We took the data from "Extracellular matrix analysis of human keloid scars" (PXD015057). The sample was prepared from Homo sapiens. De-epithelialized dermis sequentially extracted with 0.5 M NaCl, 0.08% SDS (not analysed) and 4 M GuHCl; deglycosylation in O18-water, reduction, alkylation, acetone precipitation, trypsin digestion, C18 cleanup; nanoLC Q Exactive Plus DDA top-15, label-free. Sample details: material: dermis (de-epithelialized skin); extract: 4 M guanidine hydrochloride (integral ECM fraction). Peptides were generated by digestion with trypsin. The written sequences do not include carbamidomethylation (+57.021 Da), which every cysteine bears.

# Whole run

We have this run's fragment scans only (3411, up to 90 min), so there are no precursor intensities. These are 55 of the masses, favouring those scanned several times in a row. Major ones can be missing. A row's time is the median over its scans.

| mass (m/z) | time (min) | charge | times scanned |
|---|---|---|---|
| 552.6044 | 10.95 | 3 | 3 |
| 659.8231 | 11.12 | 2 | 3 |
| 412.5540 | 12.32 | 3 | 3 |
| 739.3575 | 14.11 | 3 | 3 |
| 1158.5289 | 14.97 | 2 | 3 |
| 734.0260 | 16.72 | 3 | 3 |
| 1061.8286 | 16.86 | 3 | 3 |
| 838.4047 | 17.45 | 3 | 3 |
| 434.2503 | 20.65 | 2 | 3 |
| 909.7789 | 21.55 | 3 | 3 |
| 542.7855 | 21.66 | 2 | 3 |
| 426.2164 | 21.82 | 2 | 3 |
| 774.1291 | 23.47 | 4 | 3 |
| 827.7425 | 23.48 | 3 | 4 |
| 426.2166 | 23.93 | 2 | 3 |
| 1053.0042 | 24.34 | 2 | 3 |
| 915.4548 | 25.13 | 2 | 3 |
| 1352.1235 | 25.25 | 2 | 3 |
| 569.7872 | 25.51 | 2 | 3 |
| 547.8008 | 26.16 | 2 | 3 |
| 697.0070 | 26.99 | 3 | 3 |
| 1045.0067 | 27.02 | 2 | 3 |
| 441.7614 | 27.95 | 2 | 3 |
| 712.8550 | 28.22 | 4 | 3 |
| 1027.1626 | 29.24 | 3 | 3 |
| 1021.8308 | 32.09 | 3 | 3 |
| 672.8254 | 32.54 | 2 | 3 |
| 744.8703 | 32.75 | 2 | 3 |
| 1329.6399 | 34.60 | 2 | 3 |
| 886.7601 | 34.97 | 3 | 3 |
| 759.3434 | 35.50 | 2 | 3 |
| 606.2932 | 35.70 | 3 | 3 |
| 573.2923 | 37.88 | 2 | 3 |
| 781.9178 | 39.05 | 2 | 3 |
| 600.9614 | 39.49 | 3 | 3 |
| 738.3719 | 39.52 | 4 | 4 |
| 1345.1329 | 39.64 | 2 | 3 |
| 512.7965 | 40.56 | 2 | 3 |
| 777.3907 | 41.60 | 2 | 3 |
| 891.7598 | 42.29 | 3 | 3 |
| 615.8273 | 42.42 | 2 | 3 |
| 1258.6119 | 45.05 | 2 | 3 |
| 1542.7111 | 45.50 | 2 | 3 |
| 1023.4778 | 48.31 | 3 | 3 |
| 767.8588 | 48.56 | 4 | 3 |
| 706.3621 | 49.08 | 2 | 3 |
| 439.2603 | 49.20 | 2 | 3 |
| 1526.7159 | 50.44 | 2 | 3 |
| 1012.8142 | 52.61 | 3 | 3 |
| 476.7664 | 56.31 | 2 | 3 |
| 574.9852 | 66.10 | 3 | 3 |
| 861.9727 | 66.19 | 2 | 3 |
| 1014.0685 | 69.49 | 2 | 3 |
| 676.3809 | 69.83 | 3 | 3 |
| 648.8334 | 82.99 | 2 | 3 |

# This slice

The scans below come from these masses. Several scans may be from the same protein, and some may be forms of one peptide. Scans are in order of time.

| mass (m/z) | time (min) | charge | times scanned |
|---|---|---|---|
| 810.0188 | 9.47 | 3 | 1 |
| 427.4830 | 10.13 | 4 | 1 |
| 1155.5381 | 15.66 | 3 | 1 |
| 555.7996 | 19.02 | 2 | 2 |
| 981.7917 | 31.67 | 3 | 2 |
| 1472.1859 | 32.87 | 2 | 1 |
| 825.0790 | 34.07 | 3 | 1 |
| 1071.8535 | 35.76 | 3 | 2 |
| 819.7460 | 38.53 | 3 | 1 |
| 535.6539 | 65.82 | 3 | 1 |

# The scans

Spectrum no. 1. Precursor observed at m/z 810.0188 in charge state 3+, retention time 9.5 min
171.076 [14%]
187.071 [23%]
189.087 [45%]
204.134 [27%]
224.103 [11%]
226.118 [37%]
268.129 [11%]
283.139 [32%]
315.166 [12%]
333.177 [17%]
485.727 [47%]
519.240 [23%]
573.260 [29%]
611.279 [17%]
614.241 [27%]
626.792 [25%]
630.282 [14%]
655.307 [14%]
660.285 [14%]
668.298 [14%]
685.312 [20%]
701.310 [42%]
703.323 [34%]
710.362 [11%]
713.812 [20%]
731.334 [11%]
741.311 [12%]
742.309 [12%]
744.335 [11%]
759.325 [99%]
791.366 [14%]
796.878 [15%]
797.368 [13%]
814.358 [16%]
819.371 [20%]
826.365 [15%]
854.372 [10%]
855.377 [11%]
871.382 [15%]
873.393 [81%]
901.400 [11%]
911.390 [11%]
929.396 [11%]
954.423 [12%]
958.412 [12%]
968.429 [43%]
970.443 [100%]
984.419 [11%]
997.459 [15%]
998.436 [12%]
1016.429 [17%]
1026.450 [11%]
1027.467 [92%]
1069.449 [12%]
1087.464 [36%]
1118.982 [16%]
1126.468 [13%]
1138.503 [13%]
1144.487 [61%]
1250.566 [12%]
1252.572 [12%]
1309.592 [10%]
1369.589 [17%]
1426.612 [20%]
Likeliest peptide: GESGNKGEP[+15.9949]GSAGP[+15.9949]QGP[+15.9949]P[+15.9949]GPSGEEGK - 45% / GESGNKGEP[+15.9949]GSAGPQGP[+15.9949]P[+15.9949]GP[+15.9949]SGEEGK - 25%
Source protein: Collagen alpha-2(I) chain (COL1A2, P08123), if the peptide is right
Peak assignments for the leading candidate:
- y2, 204.134
- y3, 333.177
- y5, 519.240
- y7, 703.323
- y9, 873.393
- b2, 187.071
- b6, 573.260
- b7, 630.282
- b8, 759.325
- b10, 929.396
- b11, 1016.429
- b12, 1087.464
- b13, 1144.487
- y3-H2O, 315.166
- y7-H2O, 685.312
- y9-H2O, 855.377
- y10-H2O, 968.429
- y18-H2O++, 826.365
- b8-H2O, 741.311
- b10-H2O, 911.390
- b12-H2O, 1069.449
- b13-H2O, 1126.468
- a8, 731.334
- a10, 901.400
- int P[+15.9949]G, 171.076
- int P[+15.9949]GP, 268.129

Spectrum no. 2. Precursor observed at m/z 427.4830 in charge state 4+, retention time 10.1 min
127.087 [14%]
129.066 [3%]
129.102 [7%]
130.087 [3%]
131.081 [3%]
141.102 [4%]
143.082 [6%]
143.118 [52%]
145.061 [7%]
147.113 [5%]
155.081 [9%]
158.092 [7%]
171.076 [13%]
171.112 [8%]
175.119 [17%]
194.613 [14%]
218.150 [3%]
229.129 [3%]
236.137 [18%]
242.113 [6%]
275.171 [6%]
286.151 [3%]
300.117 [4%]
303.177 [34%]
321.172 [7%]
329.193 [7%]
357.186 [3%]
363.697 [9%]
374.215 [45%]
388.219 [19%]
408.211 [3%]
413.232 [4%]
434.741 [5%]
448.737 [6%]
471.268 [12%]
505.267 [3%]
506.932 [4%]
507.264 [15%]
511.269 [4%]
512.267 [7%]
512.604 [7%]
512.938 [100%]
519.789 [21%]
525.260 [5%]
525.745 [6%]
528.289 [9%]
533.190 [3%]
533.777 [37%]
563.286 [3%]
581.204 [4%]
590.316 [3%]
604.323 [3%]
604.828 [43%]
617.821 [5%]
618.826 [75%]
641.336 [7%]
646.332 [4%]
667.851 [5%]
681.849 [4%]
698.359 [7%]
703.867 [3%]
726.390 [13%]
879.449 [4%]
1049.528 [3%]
Likeliest peptide: GLP[+15.9949]GERGRVGAP[+15.9949]GPAGAR - 65%
Source protein: Collagen alpha-2(I) chain (COL1A2, P08123), if the peptide is right
Peak assignments:
- y1, 175.119
- y3, 303.177
- y4, 374.215
- y5, 471.268
- y5++, 236.137
- y6, 528.289
- y7, 641.336
- y7++, 321.172
- y13+++, 413.232
- y16+++, 512.938
- b2, 171.112
- b12++, 590.316
- b13++, 618.826
- y1-NH3, 158.092
- y2-NH3, 229.129
- y3-NH3, 286.151
- y4-NH3, 357.186
- y15-NH3++, 703.867
- a2, 143.118
- int GP-CO, 127.087
- int GA, 129.066
- int P[+15.9949]G-CO, 143.082
- int GP, 155.081
- int P[+15.9949]G, 171.076
- int GAP[+15.9949], 242.113
- int P[+15.9949]GE, 300.117

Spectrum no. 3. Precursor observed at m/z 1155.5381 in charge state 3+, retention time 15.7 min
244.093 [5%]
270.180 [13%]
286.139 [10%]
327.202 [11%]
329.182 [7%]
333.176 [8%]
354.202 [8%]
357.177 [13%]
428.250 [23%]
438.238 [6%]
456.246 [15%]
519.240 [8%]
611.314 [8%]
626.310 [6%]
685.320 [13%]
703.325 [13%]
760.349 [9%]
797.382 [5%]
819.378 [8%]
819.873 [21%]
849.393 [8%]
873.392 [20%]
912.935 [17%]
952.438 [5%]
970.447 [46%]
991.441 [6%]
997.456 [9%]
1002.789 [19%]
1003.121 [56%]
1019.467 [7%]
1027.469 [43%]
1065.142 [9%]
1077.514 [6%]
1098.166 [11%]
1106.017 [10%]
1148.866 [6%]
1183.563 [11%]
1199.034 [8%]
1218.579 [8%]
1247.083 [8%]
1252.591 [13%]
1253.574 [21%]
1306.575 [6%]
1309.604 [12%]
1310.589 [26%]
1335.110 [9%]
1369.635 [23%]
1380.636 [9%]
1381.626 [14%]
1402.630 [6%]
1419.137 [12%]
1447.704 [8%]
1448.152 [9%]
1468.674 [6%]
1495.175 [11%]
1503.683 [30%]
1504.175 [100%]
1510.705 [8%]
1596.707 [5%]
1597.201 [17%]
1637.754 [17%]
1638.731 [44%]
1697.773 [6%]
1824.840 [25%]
Likeliest peptide: no reliable match

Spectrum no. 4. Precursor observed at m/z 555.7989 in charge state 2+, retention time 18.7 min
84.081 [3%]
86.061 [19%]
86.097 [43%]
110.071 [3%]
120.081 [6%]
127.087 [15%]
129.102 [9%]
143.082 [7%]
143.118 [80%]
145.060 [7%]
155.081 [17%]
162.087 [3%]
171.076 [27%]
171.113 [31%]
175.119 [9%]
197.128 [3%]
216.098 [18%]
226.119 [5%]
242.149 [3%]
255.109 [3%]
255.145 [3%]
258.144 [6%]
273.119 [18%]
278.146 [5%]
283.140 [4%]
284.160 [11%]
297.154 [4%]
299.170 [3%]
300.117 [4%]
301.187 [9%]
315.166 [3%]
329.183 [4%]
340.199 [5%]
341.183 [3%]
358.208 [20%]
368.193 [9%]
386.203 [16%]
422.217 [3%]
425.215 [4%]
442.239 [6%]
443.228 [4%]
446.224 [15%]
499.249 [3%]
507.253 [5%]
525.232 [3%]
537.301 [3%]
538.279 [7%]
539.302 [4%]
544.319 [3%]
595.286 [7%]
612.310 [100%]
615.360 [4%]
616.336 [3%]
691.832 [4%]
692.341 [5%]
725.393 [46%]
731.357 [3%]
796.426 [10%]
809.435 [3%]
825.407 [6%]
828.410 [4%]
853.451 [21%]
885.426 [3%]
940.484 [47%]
Likeliest peptide: GISGAIGP[+15.9949]P[+15.9949]GPR - 75%
Source protein: Collagen alpha-1(XII) chain (COL12A1, Q99715), if the peptide is right
Peak assignments:
- y1, 175.119
- y4, 442.239
- y6, 612.310
- y7, 725.393
- y8, 796.426
- y9, 853.451
- y10, 940.484
- b2, 171.113
- b3, 258.144
- b4, 315.166
- b5, 386.203
- y2-NH3, 255.145
- y4-NH3, 425.215
- y6-NH3, 595.286
- b4-H2O, 297.154
- b5-H2O, 368.193
- a2, 143.118
- a5, 358.208
- int GP-CO, 127.087
- int GP[+15.9949]-CO, 143.082
- int SG, 145.060
- int GP, 155.081
- int GP[+15.9949], 171.076
- int SGA, 216.098
- int GAI, 242.149
- int IGP[+15.9949], 284.160
- int GAIG, 299.170
- int ISGA, 329.183
- immonium L/I, 86.097

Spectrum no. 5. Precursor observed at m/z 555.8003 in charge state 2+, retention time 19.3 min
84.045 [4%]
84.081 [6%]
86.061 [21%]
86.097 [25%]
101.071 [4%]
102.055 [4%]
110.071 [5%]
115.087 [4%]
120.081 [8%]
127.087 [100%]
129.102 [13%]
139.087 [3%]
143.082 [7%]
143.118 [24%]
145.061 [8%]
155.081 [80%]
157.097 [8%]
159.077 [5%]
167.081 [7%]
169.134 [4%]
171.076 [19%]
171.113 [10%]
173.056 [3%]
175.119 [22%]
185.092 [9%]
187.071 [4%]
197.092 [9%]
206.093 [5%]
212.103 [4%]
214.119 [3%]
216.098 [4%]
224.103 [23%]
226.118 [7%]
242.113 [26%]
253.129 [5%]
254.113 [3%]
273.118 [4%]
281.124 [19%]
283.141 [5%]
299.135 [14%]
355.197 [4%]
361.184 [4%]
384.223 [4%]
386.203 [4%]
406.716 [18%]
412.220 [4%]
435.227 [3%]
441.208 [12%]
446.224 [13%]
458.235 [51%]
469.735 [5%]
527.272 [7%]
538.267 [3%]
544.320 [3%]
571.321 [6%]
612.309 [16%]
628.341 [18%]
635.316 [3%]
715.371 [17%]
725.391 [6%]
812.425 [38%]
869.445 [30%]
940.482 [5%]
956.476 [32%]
Likeliest peptide: GISGAIGPP[+15.9949]GP[+15.9949]R - 30%
Source protein: Collagen alpha-1(XII) chain (COL12A1, Q99715), if the peptide is right
Peak assignments:
- y1, 175.119
- y4, 458.235
- y6, 612.309
- y7, 725.391
- y10, 940.482
- b2, 171.113
- b5, 386.203
- y4-NH3, 441.208
- a2, 143.118
- int SGA, 216.098
- immonium L/I, 86.097

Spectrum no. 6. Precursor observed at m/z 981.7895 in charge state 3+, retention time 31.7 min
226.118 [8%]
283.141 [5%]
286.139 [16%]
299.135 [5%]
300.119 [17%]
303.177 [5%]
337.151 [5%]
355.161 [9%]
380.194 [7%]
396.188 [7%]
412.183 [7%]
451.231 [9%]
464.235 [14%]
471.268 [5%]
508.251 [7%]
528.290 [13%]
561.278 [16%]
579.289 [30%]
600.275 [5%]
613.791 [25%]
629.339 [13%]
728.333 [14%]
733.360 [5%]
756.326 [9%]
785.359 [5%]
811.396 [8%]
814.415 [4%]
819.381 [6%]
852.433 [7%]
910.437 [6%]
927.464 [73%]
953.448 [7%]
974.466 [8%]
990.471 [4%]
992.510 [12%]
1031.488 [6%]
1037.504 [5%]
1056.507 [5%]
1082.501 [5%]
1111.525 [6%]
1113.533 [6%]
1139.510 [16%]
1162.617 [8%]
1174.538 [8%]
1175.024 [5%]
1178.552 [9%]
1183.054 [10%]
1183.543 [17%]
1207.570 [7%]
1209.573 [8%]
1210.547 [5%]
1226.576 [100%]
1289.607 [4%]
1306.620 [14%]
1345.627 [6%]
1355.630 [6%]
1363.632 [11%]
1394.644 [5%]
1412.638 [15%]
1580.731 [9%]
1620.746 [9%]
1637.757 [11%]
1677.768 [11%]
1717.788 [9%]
Likeliest peptide: GPPGAAGAP[+15.9949]GPQGFQGPAGEP[+15.9949]GEP[+15.9949]GQTGPAGAR - 50% / GPPGAAGAPGP[+15.9949]QGFQGPAGEP[+15.9949]GEP[+15.9949]GQTGPAGAR - 25%
Source protein: Collagen alpha-2(I) chain (COL1A2, P08123), if the peptide is right
Peak assignments for the leading candidate:
- y3, 303.177
- y5, 471.268
- y6, 528.290
- y7, 629.339
- y9, 814.415
- y10, 927.464
- y10++, 464.235
- y11, 1056.507
- y12, 1113.533
- y13, 1226.576
- y13++, 613.791
- y14, 1355.630
- y15, 1412.638
- y17, 1580.731
- y18, 1637.757
- y18++, 819.381
- y25++, 1183.054
- b5, 380.194
- b6, 451.231
- b7, 508.251
- b8, 579.289
- b12, 974.466
- b13, 1031.488
- b14, 1178.552
- b15, 1306.620
- b16, 1363.632
- b20, 1717.788
- y10-NH3, 910.437
- y15-H2O, 1394.644
- y18-NH3, 1620.746
- y25-NH3++, 1174.538
- b8-H2O, 561.278
- b15-NH3, 1289.607
- b16-H2O, 1345.627
- int PQ, 226.118
- int GPQ, 283.141
- int P[+15.9949]GQ, 299.135
- int GEP[+15.9949], 300.119
- int PAGE, 355.161
- int P[+15.9949]GPQ, 396.188
- int P[+15.9949]GPQGF, 600.275

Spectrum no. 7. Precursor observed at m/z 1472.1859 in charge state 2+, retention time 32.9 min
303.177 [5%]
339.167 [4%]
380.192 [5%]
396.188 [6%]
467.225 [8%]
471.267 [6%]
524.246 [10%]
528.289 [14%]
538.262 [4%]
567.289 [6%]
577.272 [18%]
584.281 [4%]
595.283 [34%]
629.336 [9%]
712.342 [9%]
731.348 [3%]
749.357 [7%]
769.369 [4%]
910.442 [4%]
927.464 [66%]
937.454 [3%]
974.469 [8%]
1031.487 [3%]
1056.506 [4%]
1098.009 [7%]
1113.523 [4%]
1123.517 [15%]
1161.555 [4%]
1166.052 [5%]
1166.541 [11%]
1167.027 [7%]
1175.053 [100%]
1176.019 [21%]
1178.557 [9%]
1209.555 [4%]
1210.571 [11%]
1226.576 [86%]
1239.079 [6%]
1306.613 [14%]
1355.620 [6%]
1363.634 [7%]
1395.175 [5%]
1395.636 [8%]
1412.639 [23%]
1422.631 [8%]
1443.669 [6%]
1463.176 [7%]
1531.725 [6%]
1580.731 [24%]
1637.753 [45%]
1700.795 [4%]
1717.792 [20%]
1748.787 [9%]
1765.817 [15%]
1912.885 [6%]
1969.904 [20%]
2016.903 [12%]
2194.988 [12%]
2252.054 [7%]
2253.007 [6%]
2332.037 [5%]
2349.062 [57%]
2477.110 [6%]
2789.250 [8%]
Likeliest peptide: GPP[+15.9949]GAAGAPGPQGFQGPAGEP[+15.9949]GEP[+15.9949]GQTGPAGAR - 65%
Source protein: Collagen alpha-2(I) chain (COL1A2, P08123), if the peptide is right
Peak assignments:
- y3, 303.177
- y5, 471.267
- y6, 528.289
- y7, 629.336
- y10, 927.464
- y11, 1056.506
- y12, 1113.523
- y13, 1226.576
- y14, 1355.620
- y15, 1412.639
- y17, 1580.731
- y18, 1637.753
- y19, 1765.817
- y20, 1912.885
- y21, 1969.904
- y23++, 1098.009
- y25++, 1175.053
- y26++, 1210.571
- y27++, 1239.079
- y32++, 1443.669
- b5, 396.188
- b6, 467.225
- b7, 524.246
- b8, 595.283
- b10, 749.357
- b12, 974.469
- b13, 1031.487
- b14, 1178.557
- b15, 1306.613
- b16, 1363.634
- b18, 1531.725
- b20, 1717.792
- b23, 2016.903
- y10-NH3, 910.442
- y13-NH3, 1209.555
- y19-NH3, 1748.787
- y25-NH3, 2332.037
- y25-NH3++, 1166.541
- b8-H2O, 577.272
- b10-H2O, 731.348
- a8, 567.289
- precursor-H2O++, 1463.176
- int PP[+15.9949]GA, 339.167
- int PGPQ, 380.192
- int PGPQGF, 584.281

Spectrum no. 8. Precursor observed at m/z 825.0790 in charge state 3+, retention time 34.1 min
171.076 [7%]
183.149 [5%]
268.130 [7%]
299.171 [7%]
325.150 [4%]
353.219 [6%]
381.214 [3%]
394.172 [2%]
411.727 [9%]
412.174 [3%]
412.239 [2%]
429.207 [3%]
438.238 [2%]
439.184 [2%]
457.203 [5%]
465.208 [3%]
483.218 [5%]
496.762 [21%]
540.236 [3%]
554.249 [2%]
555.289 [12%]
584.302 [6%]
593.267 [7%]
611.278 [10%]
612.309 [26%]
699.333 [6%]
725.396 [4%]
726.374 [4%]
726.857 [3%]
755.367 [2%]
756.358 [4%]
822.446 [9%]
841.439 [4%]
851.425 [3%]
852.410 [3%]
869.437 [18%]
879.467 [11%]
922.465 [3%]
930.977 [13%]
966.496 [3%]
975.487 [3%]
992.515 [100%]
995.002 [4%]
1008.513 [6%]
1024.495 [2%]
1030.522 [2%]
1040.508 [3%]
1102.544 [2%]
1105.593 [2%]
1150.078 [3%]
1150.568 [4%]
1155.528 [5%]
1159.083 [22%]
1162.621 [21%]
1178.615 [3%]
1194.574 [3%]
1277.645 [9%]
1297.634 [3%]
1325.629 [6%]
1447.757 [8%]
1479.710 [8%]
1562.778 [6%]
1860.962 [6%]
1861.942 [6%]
Likeliest peptide: GARGPTGKPGP[+15.9949]KGTSGGDGPP[+15.9949]GPPGER - 25% / GARGPTGKPGPKGTSGGDGPP[+15.9949]GPP[+15.9949]GER - 5%
Source protein: Collagen alpha-1(XI) chain (COL11A1, P12107), if the peptide is right
Peak assignments for the leading candidate:
- y5, 555.289
- y6, 612.309
- b8, 725.396
- b9, 822.446
- b9++, 411.727
- b10, 879.467
- b11, 992.515
- b11++, 496.762
- b11-NH3, 975.487
- b21-H2O++, 922.465
- int GP[+15.9949], 171.076
- int GP[+15.9949]K, 299.171

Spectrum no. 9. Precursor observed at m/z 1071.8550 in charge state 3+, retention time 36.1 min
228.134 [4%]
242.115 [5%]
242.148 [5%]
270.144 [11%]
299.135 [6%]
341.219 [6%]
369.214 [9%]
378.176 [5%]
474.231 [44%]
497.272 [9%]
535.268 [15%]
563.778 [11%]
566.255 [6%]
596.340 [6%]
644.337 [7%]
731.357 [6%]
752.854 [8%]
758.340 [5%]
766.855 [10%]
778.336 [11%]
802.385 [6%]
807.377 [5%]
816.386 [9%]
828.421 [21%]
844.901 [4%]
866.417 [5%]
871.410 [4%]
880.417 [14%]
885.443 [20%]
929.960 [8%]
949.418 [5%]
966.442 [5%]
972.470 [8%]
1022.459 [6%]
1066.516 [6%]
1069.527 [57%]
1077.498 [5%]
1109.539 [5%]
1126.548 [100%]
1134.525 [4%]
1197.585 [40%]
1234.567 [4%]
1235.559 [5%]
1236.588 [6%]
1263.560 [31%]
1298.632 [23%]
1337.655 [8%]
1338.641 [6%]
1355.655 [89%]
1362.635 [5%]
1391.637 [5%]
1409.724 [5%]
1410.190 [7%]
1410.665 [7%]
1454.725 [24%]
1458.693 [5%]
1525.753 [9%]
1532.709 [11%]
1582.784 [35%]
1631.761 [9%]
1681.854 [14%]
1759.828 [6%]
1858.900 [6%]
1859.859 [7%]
Likeliest peptide: GPSGPP[+15.9949]GPDGNKGEP[+15.9949]GVVGAVGTAGPSGPSGLP[+15.9949]GER - 70%
Source protein: Collagen alpha-2(I) chain (COL1A2, P08123), if the peptide is right
Peak assignments:
- y4, 474.231
- y6, 644.337
- y8, 828.421
- y9, 885.443
- y10, 972.470
- y11, 1069.527
- y11++, 535.268
- y12, 1126.548
- y12++, 563.778
- y13, 1197.585
- y14, 1298.632
- y15, 1355.655
- y16, 1454.725
- y17, 1525.753
- y18, 1582.784
- y19, 1681.854
- b3, 242.115
- b4, 299.135
- b7, 566.255
- b9, 778.336
- b12, 1077.498
- b13, 1134.525
- b14, 1263.560
- b17, 1532.709
- b17++, 766.855
- b18, 1631.761
- b18++, 816.386
- b19++, 844.901
- b20, 1759.828
- b20++, 880.417
- b21, 1858.900
- y15-H2O, 1337.655
- y15-NH3, 1338.641
- b5-H2O, 378.176
- b17-NH3++, 758.340
- b18-H2O++, 807.377
- b20-H2O++, 871.410
- a14, 1235.559
- int VGA, 228.134
- int P[+15.9949]GV, 270.144
- int P[+15.9949]GVV, 369.214
- int P[+15.9949]GVVGA, 497.272

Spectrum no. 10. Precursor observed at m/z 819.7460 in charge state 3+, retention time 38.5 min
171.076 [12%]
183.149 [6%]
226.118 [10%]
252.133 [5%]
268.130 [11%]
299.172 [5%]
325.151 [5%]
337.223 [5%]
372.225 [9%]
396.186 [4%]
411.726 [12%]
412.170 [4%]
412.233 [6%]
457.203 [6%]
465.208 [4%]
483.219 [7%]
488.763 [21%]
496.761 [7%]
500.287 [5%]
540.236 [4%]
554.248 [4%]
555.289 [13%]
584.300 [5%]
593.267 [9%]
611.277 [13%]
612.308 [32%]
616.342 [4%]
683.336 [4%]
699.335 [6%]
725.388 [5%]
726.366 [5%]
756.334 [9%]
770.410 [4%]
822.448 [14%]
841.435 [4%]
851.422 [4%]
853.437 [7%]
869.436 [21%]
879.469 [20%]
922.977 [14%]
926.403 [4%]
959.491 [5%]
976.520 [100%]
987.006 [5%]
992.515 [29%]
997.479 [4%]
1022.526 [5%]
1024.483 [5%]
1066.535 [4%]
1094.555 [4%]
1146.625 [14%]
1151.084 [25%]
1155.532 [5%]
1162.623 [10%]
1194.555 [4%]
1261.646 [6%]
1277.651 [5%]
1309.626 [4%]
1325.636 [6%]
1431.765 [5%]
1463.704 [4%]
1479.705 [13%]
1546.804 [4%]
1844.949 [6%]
Likeliest peptide: GARGPTGKPGPKGTSGGDGPP[+15.9949]GPPGER - 25% / GARGPTGKPGP[+15.9949]KGTSGGDGPPGPPGER - 5%
Source protein: Collagen alpha-1(XI) chain (COL11A1, P12107), if the peptide is right
Peak assignments for the leading candidate:
- y5, 555.289
- y6, 612.308
- b8, 725.388
- b9, 822.448
- b9++, 411.726
- b10, 879.469
- b11, 976.520
- b11++, 488.763
- b11-NH3, 959.491
- int PGP, 252.133

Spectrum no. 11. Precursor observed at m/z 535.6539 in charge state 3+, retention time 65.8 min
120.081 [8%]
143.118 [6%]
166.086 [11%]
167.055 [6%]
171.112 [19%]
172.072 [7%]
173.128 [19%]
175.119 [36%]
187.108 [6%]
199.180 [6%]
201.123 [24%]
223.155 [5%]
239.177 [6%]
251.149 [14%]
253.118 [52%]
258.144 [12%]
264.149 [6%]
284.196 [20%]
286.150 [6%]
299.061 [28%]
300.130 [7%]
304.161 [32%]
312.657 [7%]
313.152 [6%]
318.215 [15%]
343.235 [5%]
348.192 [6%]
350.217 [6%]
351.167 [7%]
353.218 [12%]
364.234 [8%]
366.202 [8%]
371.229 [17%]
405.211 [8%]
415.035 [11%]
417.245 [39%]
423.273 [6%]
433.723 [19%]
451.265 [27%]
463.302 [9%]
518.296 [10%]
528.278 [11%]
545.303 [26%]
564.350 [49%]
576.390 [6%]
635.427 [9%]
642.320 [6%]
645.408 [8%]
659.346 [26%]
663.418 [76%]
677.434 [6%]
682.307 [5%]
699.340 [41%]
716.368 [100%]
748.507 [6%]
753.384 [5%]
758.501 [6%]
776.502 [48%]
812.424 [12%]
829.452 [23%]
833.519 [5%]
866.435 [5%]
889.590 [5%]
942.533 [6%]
Likeliest peptide: SLLHLVLLGNQIER - 99%
Source protein: Extracellular matrix protein 2 (ECM2, O94769)
Peak assignments:
- y1, 175.119
- y2, 304.161
- y3, 417.245
- y4, 545.303
- y5, 659.346
- y6, 716.368
- y7, 829.452
- y8, 942.533
- b2, 201.123
- b4, 451.265
- b5, 564.350
- b6, 663.418
- b7, 776.502
- b8, 889.590
- y2-H2O, 286.150
- y4-NH3, 528.278
- y4-H2O++, 264.149
- y5-NH3, 642.320
- y6-NH3, 699.340
- y7-NH3, 812.424
- b6-H2O, 645.408
- a2, 173.128
- a4, 423.273
- a6, 635.427
- a7, 748.507
- int LG-CO, 143.118
- int LG, 171.112
- int GN, 172.072
- int LH-CO, 223.155
- int LH, 251.149
- int LLG, 284.196
- int GNQ, 300.130
- int HLV, 350.217
- int LLH, 364.234
- int LHLV, 463.302

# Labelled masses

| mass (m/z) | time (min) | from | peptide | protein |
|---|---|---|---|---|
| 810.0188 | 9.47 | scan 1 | GESGNKGEP[+15.9949]GSAGP[+15.9949]QGP[+15.9949]P[+15.9949]GPSGEEGK (only a guess) | COL1A2, if the peptide is right |
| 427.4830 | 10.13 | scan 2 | GLP[+15.9949]GERGRVGAP[+15.9949]GPAGAR (uncertain) | COL1A2, if the peptide is right |
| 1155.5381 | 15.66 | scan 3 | unassigned | - |
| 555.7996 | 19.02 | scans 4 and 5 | GISGAIGP[+15.9949]P[+15.9949]GPR (uncertain) | COL12A1, if the peptide is right |
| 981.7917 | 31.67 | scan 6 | GPPGAAGAP[+15.9949]GPQGFQGPAGEP[+15.9949]GEP[+15.9949]GQTGPAGAR (uncertain) | COL1A2, if the peptide is right |
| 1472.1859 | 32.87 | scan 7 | GPP[+15.9949]GAAGAPGPQGFQGPAGEP[+15.9949]GEP[+15.9949]GQTGPAGAR (uncertain) | COL1A2, if the peptide is right |
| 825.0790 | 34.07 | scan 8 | GARGPTGKPGP[+15.9949]KGTSGGDGPP[+15.9949]GPPGER (only a guess) | COL11A1, if the peptide is right |
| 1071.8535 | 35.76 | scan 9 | GPSGPP[+15.9949]GPDGNKGEP[+15.9949]GVVGAVGTAGPSGPSGLP[+15.9949]GER (uncertain) | COL1A2, if the peptide is right |
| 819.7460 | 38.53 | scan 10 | GARGPTGKPGPKGTSGGDGPP[+15.9949]GPPGER (only a guess) | COL11A1, if the peptide is right |
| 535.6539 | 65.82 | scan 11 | SLLHLVLLGNQIER | ECM2 |